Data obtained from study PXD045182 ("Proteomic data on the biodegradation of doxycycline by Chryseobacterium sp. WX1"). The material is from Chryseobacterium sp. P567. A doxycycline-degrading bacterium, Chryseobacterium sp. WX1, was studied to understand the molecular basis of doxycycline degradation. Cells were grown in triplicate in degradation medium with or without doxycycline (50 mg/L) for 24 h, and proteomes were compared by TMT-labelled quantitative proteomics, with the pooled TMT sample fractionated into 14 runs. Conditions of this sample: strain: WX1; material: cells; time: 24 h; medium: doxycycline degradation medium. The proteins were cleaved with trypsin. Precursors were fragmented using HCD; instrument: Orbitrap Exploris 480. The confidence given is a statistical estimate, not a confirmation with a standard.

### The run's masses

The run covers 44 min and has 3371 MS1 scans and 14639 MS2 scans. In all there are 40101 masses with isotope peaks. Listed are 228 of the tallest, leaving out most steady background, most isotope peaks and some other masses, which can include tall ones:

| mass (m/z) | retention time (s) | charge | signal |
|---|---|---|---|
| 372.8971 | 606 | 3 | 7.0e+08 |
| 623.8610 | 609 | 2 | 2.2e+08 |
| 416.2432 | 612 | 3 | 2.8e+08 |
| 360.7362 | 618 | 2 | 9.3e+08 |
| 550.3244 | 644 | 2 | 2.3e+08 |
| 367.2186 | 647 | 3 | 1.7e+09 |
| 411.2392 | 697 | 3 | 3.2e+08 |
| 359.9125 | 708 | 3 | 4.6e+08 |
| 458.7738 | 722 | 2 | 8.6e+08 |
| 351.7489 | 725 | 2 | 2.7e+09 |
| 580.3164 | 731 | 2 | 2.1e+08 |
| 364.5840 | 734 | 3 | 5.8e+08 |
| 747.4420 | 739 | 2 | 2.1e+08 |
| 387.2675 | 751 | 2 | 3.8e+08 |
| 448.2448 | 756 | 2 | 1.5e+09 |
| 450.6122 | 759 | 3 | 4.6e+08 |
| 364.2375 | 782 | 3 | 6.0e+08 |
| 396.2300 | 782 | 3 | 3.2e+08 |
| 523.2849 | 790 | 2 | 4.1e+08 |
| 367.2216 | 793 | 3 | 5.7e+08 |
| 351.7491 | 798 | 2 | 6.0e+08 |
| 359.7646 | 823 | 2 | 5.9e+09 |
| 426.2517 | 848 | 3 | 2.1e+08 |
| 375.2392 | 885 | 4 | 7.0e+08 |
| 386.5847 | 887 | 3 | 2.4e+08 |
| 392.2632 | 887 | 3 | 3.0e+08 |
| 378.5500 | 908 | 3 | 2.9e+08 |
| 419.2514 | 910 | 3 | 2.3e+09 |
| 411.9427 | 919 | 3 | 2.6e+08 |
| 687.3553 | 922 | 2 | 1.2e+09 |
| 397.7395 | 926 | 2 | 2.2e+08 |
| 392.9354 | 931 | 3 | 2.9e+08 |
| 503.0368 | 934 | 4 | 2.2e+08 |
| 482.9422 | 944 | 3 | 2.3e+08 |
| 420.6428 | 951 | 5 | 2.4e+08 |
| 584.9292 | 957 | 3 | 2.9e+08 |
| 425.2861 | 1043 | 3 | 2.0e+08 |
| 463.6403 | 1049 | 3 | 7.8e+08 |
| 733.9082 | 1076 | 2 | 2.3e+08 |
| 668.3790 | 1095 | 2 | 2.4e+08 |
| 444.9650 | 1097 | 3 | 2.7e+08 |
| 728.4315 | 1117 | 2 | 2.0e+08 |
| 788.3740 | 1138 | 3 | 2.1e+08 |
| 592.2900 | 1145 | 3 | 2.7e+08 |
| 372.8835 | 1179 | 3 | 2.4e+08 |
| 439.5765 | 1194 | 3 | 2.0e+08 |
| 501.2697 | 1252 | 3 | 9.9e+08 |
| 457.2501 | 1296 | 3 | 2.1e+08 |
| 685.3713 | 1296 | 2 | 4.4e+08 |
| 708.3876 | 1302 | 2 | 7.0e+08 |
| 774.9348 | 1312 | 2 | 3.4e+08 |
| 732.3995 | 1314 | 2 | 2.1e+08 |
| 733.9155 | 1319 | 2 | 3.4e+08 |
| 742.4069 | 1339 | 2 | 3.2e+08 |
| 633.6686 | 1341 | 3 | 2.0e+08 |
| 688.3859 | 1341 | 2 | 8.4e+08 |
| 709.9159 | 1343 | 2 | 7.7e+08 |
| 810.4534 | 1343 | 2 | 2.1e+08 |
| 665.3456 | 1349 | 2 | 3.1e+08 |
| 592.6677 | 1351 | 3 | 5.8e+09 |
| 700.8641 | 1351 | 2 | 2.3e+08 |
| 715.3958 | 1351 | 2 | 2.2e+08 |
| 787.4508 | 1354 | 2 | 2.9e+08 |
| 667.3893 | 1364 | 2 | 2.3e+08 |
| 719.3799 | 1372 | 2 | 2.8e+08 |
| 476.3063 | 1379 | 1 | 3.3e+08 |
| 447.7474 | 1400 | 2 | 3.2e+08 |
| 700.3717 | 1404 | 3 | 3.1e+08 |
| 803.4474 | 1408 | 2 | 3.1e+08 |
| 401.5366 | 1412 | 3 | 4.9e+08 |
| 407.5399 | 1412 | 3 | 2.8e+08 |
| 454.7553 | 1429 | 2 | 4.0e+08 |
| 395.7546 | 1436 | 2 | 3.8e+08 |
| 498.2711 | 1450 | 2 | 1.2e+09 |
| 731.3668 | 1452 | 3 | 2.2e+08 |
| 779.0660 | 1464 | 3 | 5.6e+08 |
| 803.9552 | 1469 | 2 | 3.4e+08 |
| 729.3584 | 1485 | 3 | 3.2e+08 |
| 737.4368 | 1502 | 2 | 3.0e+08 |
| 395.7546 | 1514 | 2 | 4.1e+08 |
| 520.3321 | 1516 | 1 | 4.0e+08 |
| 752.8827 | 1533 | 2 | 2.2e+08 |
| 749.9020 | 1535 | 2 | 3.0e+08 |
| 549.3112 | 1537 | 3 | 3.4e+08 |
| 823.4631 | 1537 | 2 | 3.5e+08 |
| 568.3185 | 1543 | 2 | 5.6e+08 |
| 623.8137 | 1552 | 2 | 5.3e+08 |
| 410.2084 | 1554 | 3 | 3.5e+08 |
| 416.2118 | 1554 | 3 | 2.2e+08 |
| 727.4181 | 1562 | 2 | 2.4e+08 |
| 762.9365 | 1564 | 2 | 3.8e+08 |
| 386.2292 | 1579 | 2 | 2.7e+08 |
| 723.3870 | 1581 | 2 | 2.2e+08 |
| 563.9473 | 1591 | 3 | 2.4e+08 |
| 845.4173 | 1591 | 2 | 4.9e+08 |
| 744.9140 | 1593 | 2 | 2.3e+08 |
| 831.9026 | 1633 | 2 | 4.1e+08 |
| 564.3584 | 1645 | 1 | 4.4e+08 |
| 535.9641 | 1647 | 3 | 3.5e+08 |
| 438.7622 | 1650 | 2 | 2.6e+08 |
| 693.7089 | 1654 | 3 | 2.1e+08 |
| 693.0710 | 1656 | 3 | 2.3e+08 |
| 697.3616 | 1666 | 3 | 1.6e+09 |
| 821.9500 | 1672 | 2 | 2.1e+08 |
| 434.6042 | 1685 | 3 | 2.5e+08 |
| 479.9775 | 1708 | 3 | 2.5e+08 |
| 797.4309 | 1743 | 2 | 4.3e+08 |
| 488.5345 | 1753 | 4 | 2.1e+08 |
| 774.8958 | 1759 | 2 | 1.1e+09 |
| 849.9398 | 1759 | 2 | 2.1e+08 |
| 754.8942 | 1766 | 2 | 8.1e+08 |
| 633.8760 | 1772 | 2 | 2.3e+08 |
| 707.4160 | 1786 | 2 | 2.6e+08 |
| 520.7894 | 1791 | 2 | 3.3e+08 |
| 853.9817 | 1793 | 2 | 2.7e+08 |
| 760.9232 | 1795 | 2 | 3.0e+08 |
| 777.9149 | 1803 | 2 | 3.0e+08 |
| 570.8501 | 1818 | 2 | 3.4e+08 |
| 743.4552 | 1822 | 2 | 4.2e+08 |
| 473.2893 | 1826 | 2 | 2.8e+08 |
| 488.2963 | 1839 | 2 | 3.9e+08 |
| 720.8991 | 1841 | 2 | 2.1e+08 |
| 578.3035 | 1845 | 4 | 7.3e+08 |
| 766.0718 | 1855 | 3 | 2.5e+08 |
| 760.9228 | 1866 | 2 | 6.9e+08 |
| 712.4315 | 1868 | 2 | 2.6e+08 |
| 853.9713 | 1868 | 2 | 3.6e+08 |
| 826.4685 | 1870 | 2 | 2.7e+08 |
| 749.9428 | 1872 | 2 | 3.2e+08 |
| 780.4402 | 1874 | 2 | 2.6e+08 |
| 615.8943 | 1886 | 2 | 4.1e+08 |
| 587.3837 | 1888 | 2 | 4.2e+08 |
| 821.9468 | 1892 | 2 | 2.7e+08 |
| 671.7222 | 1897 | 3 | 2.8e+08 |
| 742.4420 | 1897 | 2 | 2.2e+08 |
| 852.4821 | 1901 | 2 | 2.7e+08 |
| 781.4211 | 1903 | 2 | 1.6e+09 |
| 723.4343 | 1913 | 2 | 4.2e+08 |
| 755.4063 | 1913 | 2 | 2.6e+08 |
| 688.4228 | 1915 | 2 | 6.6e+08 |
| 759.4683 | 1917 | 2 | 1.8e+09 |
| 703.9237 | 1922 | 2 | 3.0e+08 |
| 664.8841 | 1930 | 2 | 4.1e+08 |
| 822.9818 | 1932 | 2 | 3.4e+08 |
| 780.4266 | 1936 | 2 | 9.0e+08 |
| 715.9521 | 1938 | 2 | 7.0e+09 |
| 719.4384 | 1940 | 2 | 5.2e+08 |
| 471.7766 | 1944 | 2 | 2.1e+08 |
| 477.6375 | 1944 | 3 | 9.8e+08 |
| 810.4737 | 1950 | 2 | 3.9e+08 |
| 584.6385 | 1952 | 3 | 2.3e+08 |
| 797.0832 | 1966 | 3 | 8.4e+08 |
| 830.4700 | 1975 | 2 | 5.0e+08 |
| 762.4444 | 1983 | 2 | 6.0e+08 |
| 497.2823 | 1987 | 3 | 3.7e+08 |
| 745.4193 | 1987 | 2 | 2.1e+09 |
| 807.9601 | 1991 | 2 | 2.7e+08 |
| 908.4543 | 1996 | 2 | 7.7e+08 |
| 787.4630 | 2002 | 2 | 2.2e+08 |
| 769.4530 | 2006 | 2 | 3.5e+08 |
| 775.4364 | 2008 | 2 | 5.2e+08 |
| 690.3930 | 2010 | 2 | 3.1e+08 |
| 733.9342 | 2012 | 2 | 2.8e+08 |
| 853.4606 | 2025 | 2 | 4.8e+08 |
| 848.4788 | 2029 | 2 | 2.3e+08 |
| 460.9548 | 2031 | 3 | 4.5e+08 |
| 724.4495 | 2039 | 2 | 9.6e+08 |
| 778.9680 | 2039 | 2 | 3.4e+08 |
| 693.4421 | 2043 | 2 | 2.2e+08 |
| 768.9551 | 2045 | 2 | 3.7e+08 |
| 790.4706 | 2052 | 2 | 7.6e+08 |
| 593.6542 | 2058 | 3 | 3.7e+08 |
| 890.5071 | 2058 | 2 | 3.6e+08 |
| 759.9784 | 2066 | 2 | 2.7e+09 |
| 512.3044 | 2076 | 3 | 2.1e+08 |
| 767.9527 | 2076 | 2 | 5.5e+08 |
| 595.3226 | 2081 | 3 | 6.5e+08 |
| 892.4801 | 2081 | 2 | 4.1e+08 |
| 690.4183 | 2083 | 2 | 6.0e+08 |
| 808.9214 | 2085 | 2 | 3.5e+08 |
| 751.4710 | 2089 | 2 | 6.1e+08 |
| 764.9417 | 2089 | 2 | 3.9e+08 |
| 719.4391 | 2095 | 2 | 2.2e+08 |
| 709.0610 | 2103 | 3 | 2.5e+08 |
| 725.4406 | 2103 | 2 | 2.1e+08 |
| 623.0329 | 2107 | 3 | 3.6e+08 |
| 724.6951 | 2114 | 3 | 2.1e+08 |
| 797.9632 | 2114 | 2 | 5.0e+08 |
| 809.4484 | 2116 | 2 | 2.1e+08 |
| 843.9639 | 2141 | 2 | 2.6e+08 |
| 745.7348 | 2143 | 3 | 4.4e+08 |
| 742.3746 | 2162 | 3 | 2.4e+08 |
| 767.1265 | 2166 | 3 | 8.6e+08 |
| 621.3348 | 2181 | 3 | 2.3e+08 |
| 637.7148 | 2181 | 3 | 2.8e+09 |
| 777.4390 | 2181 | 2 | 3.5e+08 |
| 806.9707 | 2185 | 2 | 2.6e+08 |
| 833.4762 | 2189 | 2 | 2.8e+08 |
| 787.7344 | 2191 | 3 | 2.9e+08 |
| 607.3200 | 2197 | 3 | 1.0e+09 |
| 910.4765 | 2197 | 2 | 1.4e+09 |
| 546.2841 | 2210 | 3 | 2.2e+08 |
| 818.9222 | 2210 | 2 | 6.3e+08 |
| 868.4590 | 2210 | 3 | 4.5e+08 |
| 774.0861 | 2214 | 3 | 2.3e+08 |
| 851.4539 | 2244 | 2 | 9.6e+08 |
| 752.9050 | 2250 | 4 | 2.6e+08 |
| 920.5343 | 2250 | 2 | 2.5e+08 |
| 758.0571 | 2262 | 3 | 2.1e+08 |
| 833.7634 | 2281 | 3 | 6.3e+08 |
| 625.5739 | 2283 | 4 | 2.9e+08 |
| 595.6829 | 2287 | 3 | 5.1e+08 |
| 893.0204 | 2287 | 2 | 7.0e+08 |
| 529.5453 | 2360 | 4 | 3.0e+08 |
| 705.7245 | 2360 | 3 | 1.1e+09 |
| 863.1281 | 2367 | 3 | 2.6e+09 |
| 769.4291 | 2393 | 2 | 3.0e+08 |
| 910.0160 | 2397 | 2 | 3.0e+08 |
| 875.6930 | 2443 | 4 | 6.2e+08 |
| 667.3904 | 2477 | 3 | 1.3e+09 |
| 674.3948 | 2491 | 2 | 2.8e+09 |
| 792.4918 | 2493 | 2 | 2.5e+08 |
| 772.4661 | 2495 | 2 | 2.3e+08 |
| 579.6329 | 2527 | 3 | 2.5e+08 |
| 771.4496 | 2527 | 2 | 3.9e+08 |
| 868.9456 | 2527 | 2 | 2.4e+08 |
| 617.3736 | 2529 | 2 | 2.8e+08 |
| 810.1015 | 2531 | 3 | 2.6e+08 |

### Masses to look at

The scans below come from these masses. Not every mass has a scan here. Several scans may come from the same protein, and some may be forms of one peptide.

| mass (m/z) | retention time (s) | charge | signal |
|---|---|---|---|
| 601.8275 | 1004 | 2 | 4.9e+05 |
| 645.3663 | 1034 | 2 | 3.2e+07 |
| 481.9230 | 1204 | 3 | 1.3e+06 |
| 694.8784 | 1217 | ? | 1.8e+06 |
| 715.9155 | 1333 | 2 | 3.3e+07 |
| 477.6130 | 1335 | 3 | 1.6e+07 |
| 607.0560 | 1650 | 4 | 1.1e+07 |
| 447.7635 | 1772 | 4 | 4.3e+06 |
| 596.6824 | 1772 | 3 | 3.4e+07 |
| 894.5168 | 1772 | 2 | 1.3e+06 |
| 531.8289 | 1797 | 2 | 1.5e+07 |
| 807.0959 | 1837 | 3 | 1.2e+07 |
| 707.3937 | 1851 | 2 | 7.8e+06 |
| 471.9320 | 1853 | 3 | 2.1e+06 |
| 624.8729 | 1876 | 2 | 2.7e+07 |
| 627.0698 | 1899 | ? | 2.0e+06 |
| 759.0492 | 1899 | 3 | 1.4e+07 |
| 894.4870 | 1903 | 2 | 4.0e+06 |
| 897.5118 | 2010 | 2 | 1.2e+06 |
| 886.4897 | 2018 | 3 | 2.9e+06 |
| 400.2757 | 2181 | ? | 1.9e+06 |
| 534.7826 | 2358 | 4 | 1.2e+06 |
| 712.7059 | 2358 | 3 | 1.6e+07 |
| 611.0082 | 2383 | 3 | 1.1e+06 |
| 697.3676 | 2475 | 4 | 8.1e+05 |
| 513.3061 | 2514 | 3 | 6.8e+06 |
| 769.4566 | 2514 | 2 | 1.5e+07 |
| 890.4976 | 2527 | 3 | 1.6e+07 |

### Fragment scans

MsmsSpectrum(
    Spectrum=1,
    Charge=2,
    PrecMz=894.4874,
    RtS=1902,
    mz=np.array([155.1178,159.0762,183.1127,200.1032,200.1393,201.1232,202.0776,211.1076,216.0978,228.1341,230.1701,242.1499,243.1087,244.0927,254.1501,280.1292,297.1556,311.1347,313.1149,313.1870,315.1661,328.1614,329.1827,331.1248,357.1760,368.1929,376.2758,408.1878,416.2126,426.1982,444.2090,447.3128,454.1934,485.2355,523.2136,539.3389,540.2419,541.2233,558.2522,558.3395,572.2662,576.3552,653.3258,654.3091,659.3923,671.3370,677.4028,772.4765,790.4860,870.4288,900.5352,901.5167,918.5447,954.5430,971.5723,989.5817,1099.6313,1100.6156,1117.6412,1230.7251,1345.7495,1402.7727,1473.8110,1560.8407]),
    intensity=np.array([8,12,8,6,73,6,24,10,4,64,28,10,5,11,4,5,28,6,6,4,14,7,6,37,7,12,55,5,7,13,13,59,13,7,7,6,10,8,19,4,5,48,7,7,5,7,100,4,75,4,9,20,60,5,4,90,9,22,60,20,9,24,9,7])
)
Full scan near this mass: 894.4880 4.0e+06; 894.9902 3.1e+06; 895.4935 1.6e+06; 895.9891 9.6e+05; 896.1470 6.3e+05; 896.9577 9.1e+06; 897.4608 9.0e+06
Best hit: NLSAGDIQAQLTEAK[TMT6plex] (prob. 99%)
Source protein: Large ribosomal subunit protein uL29 (rpmC, A0A1N7MVM9, Chryseobacterium gambrini)
Fragment matches:
internal SA 159.0762
internal LS-H2O 183.1127
internal QA 200.1032
a2 200.1393
internal LS 201.1232
b2-NH3 211.1076
internal SAG 216.0978
b2 228.1341
cleaved tag 230.1701
internal IQ 242.1499
internal AGD 244.0927
b3-H2O 297.1556
internal IQA 313.1870
b3 315.1661
internal QAQ 328.1614
internal LSAG 329.1827
internal SAGD 331.1248
internal DIQ 357.1760
b4-H2O 368.1929
y1 376.2758
b5-NH3 426.1982
y2 447.3128
b6-H2O 540.2419
b6-NH3 541.2233
b6 558.2522
y3-H2O 558.3395
y3 576.3552
b7-H2O 653.3258
b7-NH3 654.3091
y4-H2O 659.3923
b7 671.3370
y4 677.4028
y5-H2O 772.4765
y5 790.4860
b9 870.4288
y6-H2O 900.5352
y6-NH3 901.5167
y6 918.5447
y7-H2O 971.5723
y7 989.5817
y8-H2O 1099.6313
y8-NH3 1100.6156
y8 1117.6412
y9 1230.7251
y10 1345.7495
y11 1402.7727
y12 1473.8110
y13 1560.8407

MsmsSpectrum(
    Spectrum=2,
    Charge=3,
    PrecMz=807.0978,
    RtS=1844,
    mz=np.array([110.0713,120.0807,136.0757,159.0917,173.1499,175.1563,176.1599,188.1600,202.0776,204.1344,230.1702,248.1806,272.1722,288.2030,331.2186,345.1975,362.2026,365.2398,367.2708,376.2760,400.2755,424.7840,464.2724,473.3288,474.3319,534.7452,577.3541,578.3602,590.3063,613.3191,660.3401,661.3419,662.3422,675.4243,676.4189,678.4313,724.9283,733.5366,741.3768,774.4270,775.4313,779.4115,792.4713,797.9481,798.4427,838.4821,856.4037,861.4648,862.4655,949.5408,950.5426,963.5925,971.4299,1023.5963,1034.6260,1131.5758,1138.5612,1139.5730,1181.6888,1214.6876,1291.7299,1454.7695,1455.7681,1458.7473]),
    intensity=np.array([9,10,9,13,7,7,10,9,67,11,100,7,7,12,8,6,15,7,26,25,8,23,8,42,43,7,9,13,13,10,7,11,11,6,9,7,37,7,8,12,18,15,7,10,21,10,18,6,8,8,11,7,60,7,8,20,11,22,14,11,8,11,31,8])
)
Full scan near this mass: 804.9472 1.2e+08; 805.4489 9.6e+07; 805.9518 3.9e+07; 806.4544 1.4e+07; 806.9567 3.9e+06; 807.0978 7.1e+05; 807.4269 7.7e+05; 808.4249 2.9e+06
Best hit: [TMT6plex]-YGYQDDPAVFADDK[TMT6plex]K[TMT6plex] (prob. 99%)
Source protein: Tricorn protease homolog (EU348_13715, A0A411DP80, Chryseobacterium indologenes)
Fragment matches:
imm F 120.0807
imm Y 136.0757
cleaved tag 230.1702
a1 365.2398
y2²⁺ 367.2708
y1 376.2760
y3²⁺ 424.7840
b3 613.3191
y9²⁺ 724.9283
y2 733.5366
b4 741.3768
b5 856.4037
y4 963.5925
b6 971.4299
y5 1034.6260
y6 1181.6888

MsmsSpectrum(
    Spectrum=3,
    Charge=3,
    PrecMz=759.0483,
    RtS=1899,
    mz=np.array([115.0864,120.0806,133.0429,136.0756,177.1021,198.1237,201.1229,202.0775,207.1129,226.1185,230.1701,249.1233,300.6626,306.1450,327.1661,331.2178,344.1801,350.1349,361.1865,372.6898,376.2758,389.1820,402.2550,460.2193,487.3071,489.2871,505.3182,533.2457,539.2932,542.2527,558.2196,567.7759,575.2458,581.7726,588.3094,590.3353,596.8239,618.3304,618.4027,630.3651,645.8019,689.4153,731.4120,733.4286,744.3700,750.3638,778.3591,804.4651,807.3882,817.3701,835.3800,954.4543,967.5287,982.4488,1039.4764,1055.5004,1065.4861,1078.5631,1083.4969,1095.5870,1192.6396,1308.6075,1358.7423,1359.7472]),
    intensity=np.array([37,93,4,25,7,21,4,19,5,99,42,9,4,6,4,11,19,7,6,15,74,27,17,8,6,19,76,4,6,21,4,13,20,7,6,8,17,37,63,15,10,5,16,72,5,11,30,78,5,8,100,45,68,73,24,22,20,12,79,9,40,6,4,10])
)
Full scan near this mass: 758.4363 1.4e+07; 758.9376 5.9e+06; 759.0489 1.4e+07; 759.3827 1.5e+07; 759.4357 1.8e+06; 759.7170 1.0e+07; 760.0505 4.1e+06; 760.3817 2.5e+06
Best hit: [TMT6plex]-TASEC[Carbamidomethyl]GFTPQYADLEK[TMT6plex] (prob. 99%)
Source protein: Glutathione peroxidase (EG352_04020, A0A2P1DVY3, Chryseobacterium indologenes)
Fragment matches:
imm F 120.0806
imm C(cam) 133.0429
imm Y 136.0756
internal PQ-CO 198.1237
internal PQ 226.1185
cleaved tag 230.1701
internal FT 249.1233
internal GFT 306.1450
internal TPQ 327.1661
b1 331.2178
internal YAD 350.1349
y1 376.2758
internal PQY 389.1820
b2 402.2550
internal PQYA 460.2193
y2-H2O 487.3071
b3 489.2871
y2 505.3182
y7-H2O²⁺ 539.2932
internal PQYAD 575.2458
y8-NH3²⁺ 588.3094
a4 590.3353
y8²⁺ 596.8239
b4 618.3304
y3 618.4027
y4 733.4286
a5 750.3638
b5 778.3591
y5 804.4651
a6 807.3882
b6-H2O 817.3701
b6 835.3800
a7 954.4543
y6 967.5287
b7 982.4488
a8 1055.5004
b8-H2O 1065.4861
y7-NH3 1078.5631
b8 1083.4969
y7 1095.5870
y8 1192.6396
b10 1308.6075

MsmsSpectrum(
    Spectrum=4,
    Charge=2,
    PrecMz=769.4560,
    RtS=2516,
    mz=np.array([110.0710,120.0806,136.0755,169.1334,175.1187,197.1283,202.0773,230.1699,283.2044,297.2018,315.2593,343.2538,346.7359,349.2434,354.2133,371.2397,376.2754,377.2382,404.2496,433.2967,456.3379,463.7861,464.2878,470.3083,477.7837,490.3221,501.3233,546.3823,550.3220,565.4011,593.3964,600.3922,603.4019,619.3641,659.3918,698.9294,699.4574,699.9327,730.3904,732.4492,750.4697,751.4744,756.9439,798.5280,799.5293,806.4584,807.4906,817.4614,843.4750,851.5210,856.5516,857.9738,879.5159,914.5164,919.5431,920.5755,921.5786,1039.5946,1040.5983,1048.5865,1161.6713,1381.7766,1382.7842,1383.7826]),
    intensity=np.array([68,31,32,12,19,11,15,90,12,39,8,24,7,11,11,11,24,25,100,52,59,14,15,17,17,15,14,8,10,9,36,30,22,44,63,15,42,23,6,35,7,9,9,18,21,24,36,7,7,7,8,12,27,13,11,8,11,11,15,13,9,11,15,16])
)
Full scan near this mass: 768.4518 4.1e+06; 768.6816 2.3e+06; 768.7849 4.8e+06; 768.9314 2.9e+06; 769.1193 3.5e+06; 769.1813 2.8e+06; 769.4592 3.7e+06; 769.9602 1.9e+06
Best hit: [TMT6plex]-FIELFPEGK[TMT6plex] (prob. 99%)
Source protein: Damage-inducible protein DinB (EU348_19345, A0A411DS84, Chryseobacterium indologenes)
Fragment matches:
imm F 120.0806
cleaved tag 230.1699
a1 349.2434
y1 376.2754
b1 377.2382
y2 433.2967
b2 490.3221
b3 619.3641
y4 659.3918
b4 732.4492
y5 806.4584
a5 851.5210
b5 879.5159
y6 919.5431
y7 1048.5865
y8 1161.6713

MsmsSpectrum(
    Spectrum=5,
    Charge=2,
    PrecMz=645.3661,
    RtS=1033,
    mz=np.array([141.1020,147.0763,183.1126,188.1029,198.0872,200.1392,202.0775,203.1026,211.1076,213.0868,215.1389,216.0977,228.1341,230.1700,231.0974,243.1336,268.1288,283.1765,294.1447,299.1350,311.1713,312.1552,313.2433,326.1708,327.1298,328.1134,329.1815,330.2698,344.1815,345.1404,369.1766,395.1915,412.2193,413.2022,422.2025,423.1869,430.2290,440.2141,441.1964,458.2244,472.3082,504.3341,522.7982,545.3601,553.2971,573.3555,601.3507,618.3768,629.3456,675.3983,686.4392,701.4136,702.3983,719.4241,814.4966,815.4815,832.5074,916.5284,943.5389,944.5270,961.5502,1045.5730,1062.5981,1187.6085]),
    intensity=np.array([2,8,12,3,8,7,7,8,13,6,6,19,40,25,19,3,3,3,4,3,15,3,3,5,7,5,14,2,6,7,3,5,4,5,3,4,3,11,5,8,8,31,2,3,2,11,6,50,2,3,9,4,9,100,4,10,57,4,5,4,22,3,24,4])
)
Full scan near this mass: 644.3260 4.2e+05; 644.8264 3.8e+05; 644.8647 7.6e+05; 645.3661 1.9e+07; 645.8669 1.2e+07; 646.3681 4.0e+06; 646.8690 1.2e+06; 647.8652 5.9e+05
Best hit: LNTELTNK[TMT6plex]Q (prob. 99%)
Source protein: Large ribosomal subunit protein uL29 (rpmC, A0A1N7MVM9, Chryseobacterium gambrini)
Fragment matches:
y1 147.0763
internal NT-CO 188.1029
internal NT-H2O 198.0872
a2 200.1392
internal TE-CO 203.1026
b2-NH3 211.1076
internal TE-H2O 213.0868
internal LT 215.1389
internal NT 216.0977
b2 228.1341
cleaved tag 230.1700
internal TE 231.0974
internal EL 243.1336
b3-H2O 311.1713
b3-NH3 312.1552
internal TEL-H2O 326.1708
internal NTE-H2O 327.1298
b3 329.1815
internal TEL 344.1815
internal NTE 345.1404
a4 430.2290
b4-H2O 440.2141
b4-NH3 441.1964
b4 458.2244
internal NK[TMT6plex] 472.3082
y2 504.3341
y7-H2O²⁺ 522.7982
b5-H2O 553.2971
internal TNK[TMT6plex] 573.3555
y3-NH3 601.3507
y3 618.3768
internal LTNK[TMT6plex] 686.4392
y4-H2O 701.4136
y4-NH3 702.3983
y4 719.4241
y5-H2O 814.4966
y5-NH3 815.4815
y5 832.5074
y6-H2O 943.5389
y6-NH3 944.5270
y6 961.5502
y7-NH3 1045.5730
y7 1062.5981

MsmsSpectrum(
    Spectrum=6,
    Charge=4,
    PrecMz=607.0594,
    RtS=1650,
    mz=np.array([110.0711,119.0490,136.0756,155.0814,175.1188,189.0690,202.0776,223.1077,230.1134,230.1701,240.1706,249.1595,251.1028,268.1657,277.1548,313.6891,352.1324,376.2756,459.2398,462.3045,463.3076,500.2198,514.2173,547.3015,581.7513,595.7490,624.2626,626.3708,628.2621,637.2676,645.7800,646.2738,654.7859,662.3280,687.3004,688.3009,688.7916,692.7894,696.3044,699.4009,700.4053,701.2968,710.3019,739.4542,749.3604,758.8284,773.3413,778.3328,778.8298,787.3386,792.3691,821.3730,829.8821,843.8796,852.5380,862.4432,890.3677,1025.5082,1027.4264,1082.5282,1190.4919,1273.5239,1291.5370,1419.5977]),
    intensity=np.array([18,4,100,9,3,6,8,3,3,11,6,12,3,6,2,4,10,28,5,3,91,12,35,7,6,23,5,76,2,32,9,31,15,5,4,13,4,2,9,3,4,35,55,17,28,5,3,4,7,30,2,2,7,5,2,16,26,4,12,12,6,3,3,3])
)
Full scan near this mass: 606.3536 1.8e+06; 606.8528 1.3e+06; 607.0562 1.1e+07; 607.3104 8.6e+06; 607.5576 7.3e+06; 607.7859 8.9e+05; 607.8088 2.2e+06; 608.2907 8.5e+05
Best hit: [TMT6plex]-NDNDSDHYTQPGLLYSK[TMT6plex] (prob. 90%)
Source protein: Catalase (EU348_13065, A0A411DP06, Chryseobacterium indologenes)
Fragment matches:
imm H 110.0711
imm Y 136.0756
internal PG 155.0814
internal YS-CO 223.1077
internal TQ 230.1134
cleaved tag 230.1701
internal LY-CO 249.1595
internal YS 251.1028
internal PGL 268.1657
internal LY 277.1548
y3²⁺ 313.6891
y1 376.2756
b2 459.2398
y2 463.3076
b7²⁺ 514.2173
b8²⁺ 595.7490
y3 626.3708
b9-H2O²⁺ 637.2676
b9²⁺ 646.2738
b10-H2O²⁺ 701.2968
b10²⁺ 710.3019
y4 739.4542
b11²⁺ 758.8284
b12-H2O²⁺ 778.3328
b12-NH3²⁺ 778.8298
b12²⁺ 787.3386
b13²⁺ 843.8796
y5 852.5380
b6 890.3677
b7 1027.4264
b8 1190.4919
b9-H2O 1273.5239
b9 1291.5370
b10 1419.5977

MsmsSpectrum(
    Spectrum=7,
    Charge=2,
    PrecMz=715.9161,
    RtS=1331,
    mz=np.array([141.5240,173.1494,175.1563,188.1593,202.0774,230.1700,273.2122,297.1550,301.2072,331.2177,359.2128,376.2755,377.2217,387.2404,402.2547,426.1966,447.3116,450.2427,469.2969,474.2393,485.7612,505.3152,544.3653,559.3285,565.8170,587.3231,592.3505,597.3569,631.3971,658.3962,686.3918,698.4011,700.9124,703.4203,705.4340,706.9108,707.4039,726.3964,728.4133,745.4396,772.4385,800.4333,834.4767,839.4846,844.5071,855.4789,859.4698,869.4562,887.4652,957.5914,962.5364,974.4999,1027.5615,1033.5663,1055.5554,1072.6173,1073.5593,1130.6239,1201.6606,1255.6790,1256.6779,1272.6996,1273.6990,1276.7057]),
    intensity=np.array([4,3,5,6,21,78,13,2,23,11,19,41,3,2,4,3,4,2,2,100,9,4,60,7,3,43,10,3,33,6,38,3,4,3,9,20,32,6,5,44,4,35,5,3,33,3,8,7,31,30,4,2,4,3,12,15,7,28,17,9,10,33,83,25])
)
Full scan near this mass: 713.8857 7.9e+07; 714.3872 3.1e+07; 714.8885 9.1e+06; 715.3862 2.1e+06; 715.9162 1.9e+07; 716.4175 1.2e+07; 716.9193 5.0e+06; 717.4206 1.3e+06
Best hit: [TMT6plex]-EDIVNSPAK[TMT6plex] (prob. 99%)
Source protein: TonB-dependent receptor (EU348_21910, A0A411DTE8, Chryseobacterium indologenes)
Fragment matches:
cleaved tag 230.1700
a1 331.2177
b1 359.2128
y1 376.2755
y2 447.3116
b2 474.2393
y3 544.3653
a3 559.3285
b3 587.3231
y4 631.3971
a4 658.3962
b4 686.3918
precursor-H2O²⁺ 706.9108
precursor-NH3²⁺ 707.4039
y5-NH3 728.4133
y5 745.4396
a5 772.4385
b5 800.4333
y6 844.5071
a6 859.4698
b6-H2O 869.4562
b6 887.4652
y7 957.5914
a8 1027.5615
b8 1055.5554
y8 1072.6173

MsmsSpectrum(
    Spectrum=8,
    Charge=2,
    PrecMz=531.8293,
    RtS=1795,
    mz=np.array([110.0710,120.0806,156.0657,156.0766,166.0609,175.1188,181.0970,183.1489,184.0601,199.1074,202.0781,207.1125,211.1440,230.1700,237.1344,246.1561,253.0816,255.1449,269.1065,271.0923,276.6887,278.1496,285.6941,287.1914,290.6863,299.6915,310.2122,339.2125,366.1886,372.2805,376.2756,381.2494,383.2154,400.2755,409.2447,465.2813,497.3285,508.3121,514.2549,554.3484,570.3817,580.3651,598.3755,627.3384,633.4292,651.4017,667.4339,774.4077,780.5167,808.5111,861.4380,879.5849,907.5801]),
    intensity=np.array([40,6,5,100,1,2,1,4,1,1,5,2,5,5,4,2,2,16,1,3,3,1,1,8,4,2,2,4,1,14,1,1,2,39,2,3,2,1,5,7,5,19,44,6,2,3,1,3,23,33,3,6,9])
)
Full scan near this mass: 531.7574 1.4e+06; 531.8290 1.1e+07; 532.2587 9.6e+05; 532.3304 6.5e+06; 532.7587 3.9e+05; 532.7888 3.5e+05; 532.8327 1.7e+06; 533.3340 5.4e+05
Best hit: [TMT6plex]-GIPTPLVH (prob. 98%)
Source protein: DUF853 family protein (EG352_14145, A0AAD0YUZ5, Chryseobacterium indologenes)
Fragment matches:
imm H 110.0710
y1 156.0766
internal PT-H2O 181.0970
internal IP-CO 183.1489
internal PT 199.1074
internal IP 211.1440
cleaved tag 230.1700
y2-H2O 237.1344
y2 255.1449
b1 287.1914
internal PLV 310.2122
a2 372.2805
b2 400.2755
internal IPTP 409.2447
y4 465.2813
b3 497.3285
internal PTPLV 508.3121
a4 570.3817
b4-H2O 580.3651
b4 598.3755
a6 780.5167
b6 808.5111
a7 879.5849
b7 907.5801

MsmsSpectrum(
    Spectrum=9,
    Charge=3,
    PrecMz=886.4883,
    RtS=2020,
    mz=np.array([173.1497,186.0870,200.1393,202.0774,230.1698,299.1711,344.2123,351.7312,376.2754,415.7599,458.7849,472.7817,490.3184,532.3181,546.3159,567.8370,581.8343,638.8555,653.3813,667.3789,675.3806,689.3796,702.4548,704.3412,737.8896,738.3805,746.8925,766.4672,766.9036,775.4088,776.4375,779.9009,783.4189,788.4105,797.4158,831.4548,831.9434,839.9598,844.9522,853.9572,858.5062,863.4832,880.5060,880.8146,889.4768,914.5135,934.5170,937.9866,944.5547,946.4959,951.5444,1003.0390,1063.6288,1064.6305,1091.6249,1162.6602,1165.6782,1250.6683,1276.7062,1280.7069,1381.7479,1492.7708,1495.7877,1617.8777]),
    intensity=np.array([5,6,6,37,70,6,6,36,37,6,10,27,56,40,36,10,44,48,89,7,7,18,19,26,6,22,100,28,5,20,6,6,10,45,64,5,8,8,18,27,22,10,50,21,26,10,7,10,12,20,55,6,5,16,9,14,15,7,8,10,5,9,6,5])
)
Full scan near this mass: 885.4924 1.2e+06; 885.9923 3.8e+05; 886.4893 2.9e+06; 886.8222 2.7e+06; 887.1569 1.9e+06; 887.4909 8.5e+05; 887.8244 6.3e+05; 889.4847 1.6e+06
Best hit: [TMT6plex]-K[TMT6plex]DQNFANTDTLANLYNK[TMT6plex] (prob. 99%)
Source protein: DUF255 domain-containing protein (EU348_03420, A0A411DIR9, Chryseobacterium indologenes)
Fragment matches:
internal AN 186.0870
cleaved tag 230.1698
internal LAN 299.1711
b2²⁺ 351.7312
y1 376.2754
b3²⁺ 415.7599
b4²⁺ 472.7817
y2 490.3184
b5²⁺ 546.3159
b6²⁺ 581.8343
b7²⁺ 638.8555
y3 653.3813
b8²⁺ 689.3796
b2 702.4548
b9-H2O²⁺ 737.8896
b9-NH3²⁺ 738.3805
b9²⁺ 746.8925
y4 766.4672
y12-NH3²⁺ 775.4088
b10-H2O²⁺ 788.4105
b10²⁺ 797.4158
b11-H2O²⁺ 844.9522
b11²⁺ 853.9572
y5-NH3 863.4832
y5 880.5060
precursor-NH3³⁺ 880.8146
b12²⁺ 889.4768
y6-NH3 934.5170
b13-NH3²⁺ 937.9866
b4 944.5547
b13²⁺ 946.4959
y6 951.5444
b14²⁺ 1003.0390
a5 1063.6288
y7 1064.6305
b5 1091.6249
b6 1162.6602
y8 1165.6782
b7 1276.7062
y9 1280.7069
y10 1381.7479
b9 1492.7708
y11 1495.7877

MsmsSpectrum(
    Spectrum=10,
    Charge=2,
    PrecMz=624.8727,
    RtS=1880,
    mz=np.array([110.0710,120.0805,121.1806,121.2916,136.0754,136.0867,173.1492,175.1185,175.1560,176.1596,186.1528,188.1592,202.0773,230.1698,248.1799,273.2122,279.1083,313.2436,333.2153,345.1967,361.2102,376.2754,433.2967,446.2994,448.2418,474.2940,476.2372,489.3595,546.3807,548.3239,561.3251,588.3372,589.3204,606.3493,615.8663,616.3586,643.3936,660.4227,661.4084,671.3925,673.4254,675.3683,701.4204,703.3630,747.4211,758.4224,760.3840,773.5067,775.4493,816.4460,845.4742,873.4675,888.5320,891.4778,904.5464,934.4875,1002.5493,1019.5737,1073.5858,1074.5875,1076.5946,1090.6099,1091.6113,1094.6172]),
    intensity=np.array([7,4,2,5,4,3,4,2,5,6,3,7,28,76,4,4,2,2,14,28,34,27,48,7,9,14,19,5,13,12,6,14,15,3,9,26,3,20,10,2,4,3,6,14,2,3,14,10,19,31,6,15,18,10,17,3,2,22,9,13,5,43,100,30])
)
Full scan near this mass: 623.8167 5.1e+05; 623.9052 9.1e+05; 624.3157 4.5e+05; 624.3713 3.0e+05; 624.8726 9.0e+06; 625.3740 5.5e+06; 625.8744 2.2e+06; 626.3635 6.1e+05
Best hit: [TMT6plex]-DMLNGLK[TMT6plex] (prob. 90%)
Source protein: Hotdog fold thioesterase (EU348_20065, A0A411DSL5, Chryseobacterium indologenes)
Fragment matches:
cleaved tag 230.1698
b1 345.1967
y1 376.2754
a2 448.2418
b2 476.2372
y2 489.3595
y3 546.3807
a3 561.3251
b3 589.3204
precursor-H2O²⁺ 615.8663
precursor-NH3²⁺ 616.3586
y4-NH3 643.3936
y4 660.4227
a4 675.3683
b4 703.3630
b5 760.3840
y5 773.5067
a6 845.4742
b6 873.4675
y6 904.5464

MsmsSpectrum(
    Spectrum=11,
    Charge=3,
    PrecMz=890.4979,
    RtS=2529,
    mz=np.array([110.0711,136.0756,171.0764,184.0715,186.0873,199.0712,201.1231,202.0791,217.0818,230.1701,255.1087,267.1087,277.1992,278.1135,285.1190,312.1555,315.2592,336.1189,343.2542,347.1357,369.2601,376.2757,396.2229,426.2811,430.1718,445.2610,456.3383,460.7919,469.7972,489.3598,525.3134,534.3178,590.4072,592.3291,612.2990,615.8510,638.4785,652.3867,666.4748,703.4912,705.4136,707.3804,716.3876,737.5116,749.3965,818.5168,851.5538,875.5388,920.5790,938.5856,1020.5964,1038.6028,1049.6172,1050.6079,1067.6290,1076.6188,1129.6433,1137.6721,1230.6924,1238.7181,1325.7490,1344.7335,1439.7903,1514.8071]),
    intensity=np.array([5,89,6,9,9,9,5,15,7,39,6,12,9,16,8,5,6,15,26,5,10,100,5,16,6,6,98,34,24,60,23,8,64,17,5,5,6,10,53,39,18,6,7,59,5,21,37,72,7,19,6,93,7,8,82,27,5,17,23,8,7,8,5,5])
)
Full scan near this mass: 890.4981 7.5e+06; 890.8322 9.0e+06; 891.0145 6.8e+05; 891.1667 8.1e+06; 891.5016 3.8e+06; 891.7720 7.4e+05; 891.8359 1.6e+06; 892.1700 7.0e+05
Best hit: [TMT6plex]-IIPLANSEYNSTVYGDLTLK[TMT6plex] (prob. 60%) / [TMT6plex]-IIPLANSEYNSTVYGDITIK[TMT6plex] (prob. 35%)
Leucine and isoleucine cannot be told apart here.
Source protein: YceI family protein (EU348_16195, A0A411DQM5, Chryseobacterium indologenes)
Fragment matches for the leading candidate:
imm Y 136.0756
internal AN 186.0873
internal SE-H2O 199.0712
internal TV 201.1231
internal SE 217.0818
cleaved tag 230.1701
internal YN 278.1135
a1 315.2592
internal YGD 336.1189
b1 343.2542
y1 376.2757
internal PLAN 396.2229
b2 456.3383
y2 489.3598
y3 590.4072
internal PLANSE 612.2990
a4 638.4785
b4 666.4748
y4 703.4912
b5 737.5116
y5 818.5168
b6 851.5538
y6 875.5388
b7-H2O 920.5790
b7 938.5856
y7-H2O 1020.5964
y7 1038.6028
b8-H2O 1049.6172
b8-NH3 1050.6079
b8 1067.6290
y8 1137.6721
b9 1230.6924
y9 1238.7181
y10 1325.7490
b10 1344.7335
y11 1439.7903
b12-H2O 1514.8071

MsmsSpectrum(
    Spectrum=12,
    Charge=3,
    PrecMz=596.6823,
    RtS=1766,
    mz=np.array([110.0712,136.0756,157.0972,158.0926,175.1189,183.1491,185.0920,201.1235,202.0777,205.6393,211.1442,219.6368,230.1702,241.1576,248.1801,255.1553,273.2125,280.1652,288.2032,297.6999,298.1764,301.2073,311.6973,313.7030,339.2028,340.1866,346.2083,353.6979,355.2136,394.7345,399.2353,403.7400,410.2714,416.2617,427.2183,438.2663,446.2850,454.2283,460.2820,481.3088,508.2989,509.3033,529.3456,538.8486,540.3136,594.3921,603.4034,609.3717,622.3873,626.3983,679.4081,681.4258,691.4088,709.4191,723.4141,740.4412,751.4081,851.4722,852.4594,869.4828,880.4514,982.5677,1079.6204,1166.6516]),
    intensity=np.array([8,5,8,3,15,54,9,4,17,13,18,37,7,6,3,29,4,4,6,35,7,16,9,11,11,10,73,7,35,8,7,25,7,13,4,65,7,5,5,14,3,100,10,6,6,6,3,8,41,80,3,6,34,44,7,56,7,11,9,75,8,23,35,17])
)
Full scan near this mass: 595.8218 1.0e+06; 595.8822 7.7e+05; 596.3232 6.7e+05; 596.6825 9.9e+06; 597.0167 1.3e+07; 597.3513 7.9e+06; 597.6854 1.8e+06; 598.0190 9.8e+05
Best hit: [TMT6plex]-AHAISPIENPIQIR (prob. 99%)
Source protein: Large ribosomal subunit protein uL29 (rpmC, A0A1N7MVM9, Chryseobacterium gambrini)
Fragment matches:
imm H 110.0712
internal SP-CO 157.0972
y1-NH3 158.0926
y1 175.1189
internal PI-CO 183.1491
internal SP 185.0920
internal IS 201.1235
internal PI 211.1442
b2²⁺ 219.6368
cleaved tag 230.1702
b3²⁺ 255.1553
a1 273.2125
internal ISP-H2O 280.1652
y2 288.2032
internal ISP 298.1764
b1 301.2073
b4²⁺ 311.6973
y5²⁺ 313.7030
internal PIQ 339.2028
internal PIE 340.1866
b5-H2O²⁺ 346.2083
b5²⁺ 355.2136
b6-H2O²⁺ 394.7345
y3-NH3 399.2353
b6²⁺ 403.7400
a2 410.2714
y3 416.2617
internal SPIE 427.2183
b2 438.2663
internal PIEN 454.2283
b7²⁺ 460.2820
a3 481.3088
b3 509.3033
y4 529.3456
y9²⁺ 540.3136
a4 594.3921
y5-NH3 609.3717
b4 622.3873
y5 626.3983
a5 681.4258
b5-H2O 691.4088
b5 709.4191
y6-NH3 723.4141
y6 740.4412
y7-H2O 851.4722
y7-NH3 852.4594
y7 869.4828
y8 982.5677
y9 1079.6204
y10 1166.6516

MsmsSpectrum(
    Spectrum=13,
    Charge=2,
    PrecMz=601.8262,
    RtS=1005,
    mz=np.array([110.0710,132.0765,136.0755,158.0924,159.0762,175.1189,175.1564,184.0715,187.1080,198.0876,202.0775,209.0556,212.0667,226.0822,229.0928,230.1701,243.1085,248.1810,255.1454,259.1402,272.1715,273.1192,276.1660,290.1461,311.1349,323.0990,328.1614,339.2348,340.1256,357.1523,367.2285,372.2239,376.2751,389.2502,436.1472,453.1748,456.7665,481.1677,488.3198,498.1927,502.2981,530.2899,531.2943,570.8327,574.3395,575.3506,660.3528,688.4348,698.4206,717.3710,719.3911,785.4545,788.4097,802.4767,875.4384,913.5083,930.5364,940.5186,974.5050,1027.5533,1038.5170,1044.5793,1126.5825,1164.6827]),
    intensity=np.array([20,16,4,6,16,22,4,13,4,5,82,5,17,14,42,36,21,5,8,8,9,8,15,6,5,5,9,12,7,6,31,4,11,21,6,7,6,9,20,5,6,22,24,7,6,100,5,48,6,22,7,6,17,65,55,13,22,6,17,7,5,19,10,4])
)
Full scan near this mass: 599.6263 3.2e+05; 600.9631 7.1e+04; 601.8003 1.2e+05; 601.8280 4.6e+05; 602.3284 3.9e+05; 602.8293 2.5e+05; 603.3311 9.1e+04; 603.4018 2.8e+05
Best hit: SANQNISVITR (prob. 99%)
Source protein: TonB-dependent receptor (EU348_21910, A0A411DTE8, Chryseobacterium indologenes)
Fragment matches:
y1-NH3 158.0924
b2 159.0762
y1 175.1189
y2-NH3 259.1402
b3 273.1192
y2 276.1660
internal NQN 357.1523
y3-NH3 372.2239
y3 389.2502
y8-H2O²⁺ 456.7665
y4 488.3198
b5-NH3 498.1927
y5 575.3506
y6 688.4348
y7-NH3 785.4545
y7 802.4767
y8-NH3 913.5083
y8 930.5364
y9-NH3 1027.5533
y9 1044.5793

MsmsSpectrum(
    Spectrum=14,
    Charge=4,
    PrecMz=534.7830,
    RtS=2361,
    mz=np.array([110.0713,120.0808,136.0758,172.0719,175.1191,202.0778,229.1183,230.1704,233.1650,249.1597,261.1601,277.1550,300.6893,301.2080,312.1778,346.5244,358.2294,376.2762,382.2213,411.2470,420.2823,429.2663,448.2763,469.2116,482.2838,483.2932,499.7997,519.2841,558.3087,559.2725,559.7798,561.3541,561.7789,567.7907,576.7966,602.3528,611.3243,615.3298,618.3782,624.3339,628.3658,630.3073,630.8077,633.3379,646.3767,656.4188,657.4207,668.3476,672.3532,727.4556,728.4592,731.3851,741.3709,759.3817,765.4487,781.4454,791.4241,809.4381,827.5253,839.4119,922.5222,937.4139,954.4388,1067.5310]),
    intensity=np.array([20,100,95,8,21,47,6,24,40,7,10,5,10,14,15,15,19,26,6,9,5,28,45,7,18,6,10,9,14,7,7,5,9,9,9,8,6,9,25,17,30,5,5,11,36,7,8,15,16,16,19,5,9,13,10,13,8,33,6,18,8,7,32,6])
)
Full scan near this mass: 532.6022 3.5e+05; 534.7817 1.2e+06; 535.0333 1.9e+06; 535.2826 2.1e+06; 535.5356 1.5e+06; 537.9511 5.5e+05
Best hit: [TMT6plex]-AFPTYLFIDGNGEAVHR (prob. 99%)
Source protein: DUF255 domain-containing protein (EU348_03420, A0A411DIR9, Chryseobacterium indologenes)
Fragment matches:
imm H 110.0713
imm F 120.0808
imm Y 136.0758
internal GN 172.0719
y1 175.1191
internal ID 229.1183
cleaved tag 230.1704
internal LF-CO 233.1650
internal YL-CO 249.1597
internal LF 261.1601
internal YL 277.1550
b1 301.2080
y2 312.1778
y3 411.2470
a2 420.2823
b2 448.2763
y9-NH3²⁺ 469.2116
y4 482.2838
y5 611.3243
a4 618.3782
b4-H2O 628.3658
b4 646.3767
y6 668.3476
a5 781.4454
b5-H2O 791.4241
b5 809.4381
y8 839.4119
b6 922.5222
y9-NH3 937.4139
y9 954.4388
y10 1067.5310

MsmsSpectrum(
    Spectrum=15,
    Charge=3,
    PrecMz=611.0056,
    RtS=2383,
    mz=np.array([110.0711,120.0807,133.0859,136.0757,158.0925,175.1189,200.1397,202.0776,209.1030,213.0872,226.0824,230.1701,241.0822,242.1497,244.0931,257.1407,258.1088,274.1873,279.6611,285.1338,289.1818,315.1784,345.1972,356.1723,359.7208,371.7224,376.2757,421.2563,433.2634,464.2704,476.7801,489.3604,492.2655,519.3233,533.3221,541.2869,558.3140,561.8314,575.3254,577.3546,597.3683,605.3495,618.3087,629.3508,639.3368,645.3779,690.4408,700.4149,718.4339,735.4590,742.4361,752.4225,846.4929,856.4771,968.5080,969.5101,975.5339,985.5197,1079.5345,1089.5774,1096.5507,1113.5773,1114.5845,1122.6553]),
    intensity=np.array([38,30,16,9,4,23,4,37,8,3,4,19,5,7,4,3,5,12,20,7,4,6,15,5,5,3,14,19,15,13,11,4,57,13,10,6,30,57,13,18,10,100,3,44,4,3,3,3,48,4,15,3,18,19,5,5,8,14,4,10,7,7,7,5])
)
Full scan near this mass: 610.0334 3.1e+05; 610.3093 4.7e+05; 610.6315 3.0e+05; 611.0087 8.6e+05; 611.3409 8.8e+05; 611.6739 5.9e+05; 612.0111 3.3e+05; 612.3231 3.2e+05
Best hit: [TMT6plex]-DFILQENLAHFVR (prob. 99%)
Source protein: Catalase (EU348_13065, A0A411DP06, Chryseobacterium indologenes)
Fragment matches:
imm H 110.0711
imm F 120.0807
y1-NH3 158.0925
y1 175.1189
internal AH 209.1030
internal EN-H2O 226.0824
cleaved tag 230.1701
internal LQ 242.1497
internal EN 244.0931
internal HF-CO 257.1407
internal QE 258.1088
y2 274.1873
y4²⁺ 279.6611
internal HF 285.1338
y5²⁺ 315.1784
b1 345.1972
internal AHF 356.1723
y6²⁺ 371.7224
y3 421.2563
a2 464.2704
b2 492.2655
y4-NH3 541.2869
y4 558.3140
a3 577.3546
b3 605.3495
y5 629.3508
a4 690.4408
b4 718.4339
y6 742.4361
b5 846.4929
y7 856.4771
b6 975.5339
y8 985.5197
b7 1089.5774
y9-NH3 1096.5507
y9 1113.5773
y9 13C 1114.5845

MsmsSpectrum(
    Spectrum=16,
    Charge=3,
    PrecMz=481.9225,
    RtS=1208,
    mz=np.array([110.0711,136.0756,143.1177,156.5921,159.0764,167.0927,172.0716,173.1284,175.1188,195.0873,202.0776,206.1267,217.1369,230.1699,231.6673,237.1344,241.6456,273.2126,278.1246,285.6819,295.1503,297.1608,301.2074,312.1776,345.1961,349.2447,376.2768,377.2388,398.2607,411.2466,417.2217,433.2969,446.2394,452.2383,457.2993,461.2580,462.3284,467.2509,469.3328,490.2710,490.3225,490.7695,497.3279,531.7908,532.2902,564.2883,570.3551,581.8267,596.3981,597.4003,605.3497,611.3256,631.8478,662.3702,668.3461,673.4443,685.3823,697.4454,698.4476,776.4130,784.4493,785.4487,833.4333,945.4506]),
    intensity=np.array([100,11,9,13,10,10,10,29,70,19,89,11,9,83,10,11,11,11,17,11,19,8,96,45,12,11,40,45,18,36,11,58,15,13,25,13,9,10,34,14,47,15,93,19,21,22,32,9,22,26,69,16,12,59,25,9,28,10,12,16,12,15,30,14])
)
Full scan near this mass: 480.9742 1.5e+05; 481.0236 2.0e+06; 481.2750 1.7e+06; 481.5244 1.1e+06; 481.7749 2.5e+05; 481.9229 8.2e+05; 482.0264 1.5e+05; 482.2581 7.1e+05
Relative to scan 14, the neutral mass is about 692.36 Da lighter. Recurring here: scan 14's y1, y2, y3, y5 and y6.
Best hit: [TMT6plex]-FIDGNGEAVHR (prob. 99%)
Source protein: DUF255 domain-containing protein (EU348_03420, A0A411DIR9, Chryseobacterium indologenes)
Fragment matches:
imm H 110.0711
y2²⁺ 156.5921
y1 175.1188
y3²⁺ 206.1267
cleaved tag 230.1699
y4²⁺ 241.6456
y2-NH3 295.1503
y5-H2O²⁺ 297.1608
y2 312.1776
a1 349.2447
b1 377.2388
y3 411.2466
a2 462.3284
b2 490.3225
b3 605.3497
y5 611.3256
b4 662.3702
y6 668.3461
b5 776.4130
b6 833.4333
b7-NH3 945.4506

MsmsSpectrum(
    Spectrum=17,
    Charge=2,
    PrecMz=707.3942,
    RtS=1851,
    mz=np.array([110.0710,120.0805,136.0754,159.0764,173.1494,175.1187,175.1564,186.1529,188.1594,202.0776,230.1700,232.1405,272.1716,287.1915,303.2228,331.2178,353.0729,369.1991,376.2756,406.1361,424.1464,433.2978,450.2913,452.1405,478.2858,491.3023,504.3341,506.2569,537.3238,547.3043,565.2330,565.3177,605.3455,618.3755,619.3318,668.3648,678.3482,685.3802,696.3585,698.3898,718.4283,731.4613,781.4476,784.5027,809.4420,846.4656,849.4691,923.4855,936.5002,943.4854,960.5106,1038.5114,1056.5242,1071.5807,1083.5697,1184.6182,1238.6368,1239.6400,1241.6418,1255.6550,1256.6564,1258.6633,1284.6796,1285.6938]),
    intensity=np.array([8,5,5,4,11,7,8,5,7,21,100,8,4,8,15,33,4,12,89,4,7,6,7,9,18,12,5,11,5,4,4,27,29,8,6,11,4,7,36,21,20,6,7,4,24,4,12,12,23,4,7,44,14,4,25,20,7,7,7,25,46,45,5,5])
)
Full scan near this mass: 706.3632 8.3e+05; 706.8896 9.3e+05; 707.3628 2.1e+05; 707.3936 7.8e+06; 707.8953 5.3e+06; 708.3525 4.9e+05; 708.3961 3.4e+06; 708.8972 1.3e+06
Best hit: [TMT6plex]-TFSMINDK[TMT6plex] (prob. 99%)
Source protein: Catalase (EU348_13065, A0A411DP06, Chryseobacterium indologenes)
Fragment matches:
imm F 120.0805
cleaved tag 230.1700
a1 303.2228
b1 331.2178
y1 376.2756
a2 450.2913
b2 478.2858
y2 491.3023
a3 537.3238
b3-H2O 547.3043
b3 565.3177
y3 605.3455
a4 668.3648
b4-H2O 678.3482
b4 696.3585
precursor-H2O²⁺ 698.3898
y4 718.4283
a5 781.4476
b5 809.4420
y5 849.4691
b6 923.4855
y6 936.5002
b7 1038.5114
y7 1083.5697

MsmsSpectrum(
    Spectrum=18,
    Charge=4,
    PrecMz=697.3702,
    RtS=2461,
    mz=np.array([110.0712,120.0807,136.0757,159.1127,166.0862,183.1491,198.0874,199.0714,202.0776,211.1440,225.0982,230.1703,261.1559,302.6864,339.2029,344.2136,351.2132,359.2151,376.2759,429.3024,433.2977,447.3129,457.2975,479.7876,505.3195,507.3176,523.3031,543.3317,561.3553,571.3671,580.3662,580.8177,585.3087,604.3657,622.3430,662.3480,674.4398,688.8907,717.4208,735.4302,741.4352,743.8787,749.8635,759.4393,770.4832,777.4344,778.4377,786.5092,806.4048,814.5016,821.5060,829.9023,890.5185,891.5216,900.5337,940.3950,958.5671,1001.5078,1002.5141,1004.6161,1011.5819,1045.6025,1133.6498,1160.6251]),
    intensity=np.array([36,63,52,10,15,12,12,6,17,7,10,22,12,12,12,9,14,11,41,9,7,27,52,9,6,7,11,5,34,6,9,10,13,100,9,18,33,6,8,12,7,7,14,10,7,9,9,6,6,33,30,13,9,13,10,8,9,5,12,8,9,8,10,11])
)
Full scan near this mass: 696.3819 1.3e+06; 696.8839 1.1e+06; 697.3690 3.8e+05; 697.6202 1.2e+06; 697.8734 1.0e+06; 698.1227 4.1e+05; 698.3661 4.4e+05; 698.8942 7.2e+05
Best hit: [TMT6plex]-NIFPLQSVGDYYN[Deamidated]SHFINAK[TMT6plex] (prob. 99%)
Source protein: DUF255 domain-containing protein (EU348_03420, A0A411DIR9, Chryseobacterium indologenes)
Fragment matches:
imm H 110.0712
imm F 120.0807
imm Y 136.0757
internal PL-CO 183.1491
internal PL 211.1440
internal SH 225.0982
cleaved tag 230.1703
internal PLQ 339.2029
b1 344.2136
y1 376.2759
a2 429.3024
y2 447.3129
b2 457.2975
y6²⁺ 479.7876
y7²⁺ 523.3031
y3 561.3553
y8²⁺ 580.8177
b3 604.3657
y9²⁺ 662.3480
y4 674.4398
y10²⁺ 743.8787
a5 786.5092
b5 814.5016
y5 821.5060
y12²⁺ 829.9023
y6 958.5671
b7-H2O 1011.5819
y7 1045.6025
y8 1160.6251

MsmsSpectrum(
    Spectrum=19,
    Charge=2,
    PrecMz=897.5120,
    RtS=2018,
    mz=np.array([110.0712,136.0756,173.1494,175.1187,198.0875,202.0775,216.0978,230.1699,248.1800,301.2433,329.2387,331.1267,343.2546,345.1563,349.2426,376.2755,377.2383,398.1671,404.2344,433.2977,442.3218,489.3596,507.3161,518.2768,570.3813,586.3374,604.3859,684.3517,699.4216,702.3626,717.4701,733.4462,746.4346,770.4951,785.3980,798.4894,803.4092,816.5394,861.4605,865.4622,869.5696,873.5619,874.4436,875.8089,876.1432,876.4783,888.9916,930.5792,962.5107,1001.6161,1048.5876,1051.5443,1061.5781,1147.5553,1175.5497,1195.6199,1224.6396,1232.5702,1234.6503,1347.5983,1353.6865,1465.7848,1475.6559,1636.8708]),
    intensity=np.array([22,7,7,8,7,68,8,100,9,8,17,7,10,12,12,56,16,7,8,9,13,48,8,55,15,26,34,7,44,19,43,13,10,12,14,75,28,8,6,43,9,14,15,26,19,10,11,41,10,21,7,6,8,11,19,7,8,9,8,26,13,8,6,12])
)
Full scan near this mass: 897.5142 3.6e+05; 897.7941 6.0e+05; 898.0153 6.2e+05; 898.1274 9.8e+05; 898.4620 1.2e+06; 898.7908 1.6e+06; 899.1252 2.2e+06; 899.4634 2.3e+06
Best hit: [TMT6plex]-VLQYVTDNAQGK[TMT6plex] (prob. 99%)
Source protein: DUF853 family protein (EG352_14145, A0AAD0YUZ5, Chryseobacterium indologenes)
Fragment matches:
imm Y 136.0756
cleaved tag 230.1699
a1 301.2433
b1 329.2387
y1 376.2755
y2 433.2977
b2 442.3218
b3 570.3813
b4 733.4462
y5 746.4346
y6 861.4605
precursor-NH3²⁺ 888.9916
y7 962.5107
b7 1048.5876
y8 1061.5781
y9 1224.6396
y11 1465.7848

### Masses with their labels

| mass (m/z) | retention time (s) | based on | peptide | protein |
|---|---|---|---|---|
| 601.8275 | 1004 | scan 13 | SANQNISVITR | TonB-dependent receptor (A0A411DTE8) |
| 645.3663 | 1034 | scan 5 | LNTELTNK[TMT6plex]Q | rpmC |
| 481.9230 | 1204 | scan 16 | [TMT6plex]-FIDGNGEAVHR | DUF255 domain-containing protein (A0A411DIR9) |
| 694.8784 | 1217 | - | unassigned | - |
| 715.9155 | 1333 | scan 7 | [TMT6plex]-EDIVNSPAK[TMT6plex] | TonB-dependent receptor (A0A411DTE8) |
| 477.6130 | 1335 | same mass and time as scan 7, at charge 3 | [TMT6plex]-EDIVNSPAK[TMT6plex] | TonB-dependent receptor (A0A411DTE8) |
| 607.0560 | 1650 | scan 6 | [TMT6plex]-NDNDSDHYTQPGLLYSK[TMT6plex] | Catalase (A0A411DP06) |
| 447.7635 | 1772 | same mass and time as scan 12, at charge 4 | [TMT6plex]-AHAISPIENPIQIR | rpmC |
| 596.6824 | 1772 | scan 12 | [TMT6plex]-AHAISPIENPIQIR | rpmC |
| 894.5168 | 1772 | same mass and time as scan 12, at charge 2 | [TMT6plex]-AHAISPIENPIQIR | rpmC |
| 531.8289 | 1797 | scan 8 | [TMT6plex]-GIPTPLVH | DUF853 family protein (A0AAD0YUZ5) |
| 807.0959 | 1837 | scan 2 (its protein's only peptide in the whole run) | [TMT6plex]-YGYQDDPAVFADDK[TMT6plex]K[TMT6plex] | Tricorn protease homolog (A0A411DP80) (rests on one peptide) |
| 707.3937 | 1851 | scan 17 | [TMT6plex]-TFSMINDK[TMT6plex] | Catalase (A0A411DP06) |
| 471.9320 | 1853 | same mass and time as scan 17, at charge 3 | [TMT6plex]-TFSMINDK[TMT6plex] | Catalase (A0A411DP06) |
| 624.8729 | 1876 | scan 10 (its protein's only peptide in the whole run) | [TMT6plex]-DMLNGLK[TMT6plex] | Hotdog fold thioesterase (A0A411DSL5) (rests on one peptide) |
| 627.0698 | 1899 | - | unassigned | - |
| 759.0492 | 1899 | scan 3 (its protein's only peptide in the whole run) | [TMT6plex]-TASEC[Carbamidomethyl]GFTPQYADLEK[TMT6plex] | Glutathione peroxidase (A0A2P1DVY3) (rests on one peptide) |
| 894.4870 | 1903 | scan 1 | NLSAGDIQAQLTEAK[TMT6plex] | rpmC |
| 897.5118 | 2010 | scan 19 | [TMT6plex]-VLQYVTDNAQGK[TMT6plex] | DUF853 family protein (A0AAD0YUZ5) |
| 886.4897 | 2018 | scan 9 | [TMT6plex]-K[TMT6plex]DQNFANTDTLANLYNK[TMT6plex] | DUF255 domain-containing protein (A0A411DIR9) |
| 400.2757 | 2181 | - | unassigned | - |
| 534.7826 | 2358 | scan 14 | [TMT6plex]-AFPTYLFIDGNGEAVHR | DUF255 domain-containing protein (A0A411DIR9) |
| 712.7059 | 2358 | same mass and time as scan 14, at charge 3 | [TMT6plex]-AFPTYLFIDGNGEAVHR | DUF255 domain-containing protein (A0A411DIR9) |
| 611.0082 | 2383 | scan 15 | [TMT6plex]-DFILQENLAHFVR | Catalase (A0A411DP06) |
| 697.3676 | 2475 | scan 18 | [TMT6plex]-NIFPLQSVGDYYN[Deamidated]SHFINAK[TMT6plex] | DUF255 domain-containing protein (A0A411DIR9) |
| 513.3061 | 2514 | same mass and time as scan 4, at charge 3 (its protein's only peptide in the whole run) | [TMT6plex]-FIELFPEGK[TMT6plex] | Damage-inducible protein DinB (A0A411DS84) (rests on one peptide) |
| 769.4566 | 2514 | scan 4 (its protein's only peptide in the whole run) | [TMT6plex]-FIELFPEGK[TMT6plex] | Damage-inducible protein DinB (A0A411DS84) (rests on one peptide) |
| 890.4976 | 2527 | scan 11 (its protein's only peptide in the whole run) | [TMT6plex]-IIPLANSEYNSTVYGDLTLK[TMT6plex] (I or L uncertain) | YceI family protein (A0A411DQM5) (rests on one peptide) |

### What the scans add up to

- Scans 1, 5 and 12: 3 peptides of Large ribosomal subunit protein uL29 (rpmC, A0A1N7MVM9, Chryseobacterium gambrini). These scans cover residues 8-22, 31-44 and 53-61 of its 61 residues.
- Scans 6, 15 and 17: 3 peptides of Catalase (EU348_13065, A0A411DP06, Chryseobacterium indologenes). These scans cover residues 33-45, 198-205 and 414-430 of its 495 residues.
- Scans 7 and 13: 2 peptides of TonB-dependent receptor (EU348_21910, A0A411DTE8, Chryseobacterium indologenes). These scans cover residues 42-61 of its 603 residues.
- Scans 8 and 19: 2 peptides of DUF853 family protein (EG352_14145, A0AAD0YUZ5, Chryseobacterium indologenes). These scans cover residues 180-191 and 395-402 of its 508 residues.
- Scans 9, 14, 16 and 18: 4 peptides of DUF255 domain-containing protein (EU348_03420, A0A411DIR9, Chryseobacterium indologenes). These scans cover residues 60-79, 98-114 and 335-351 of its 386 residues.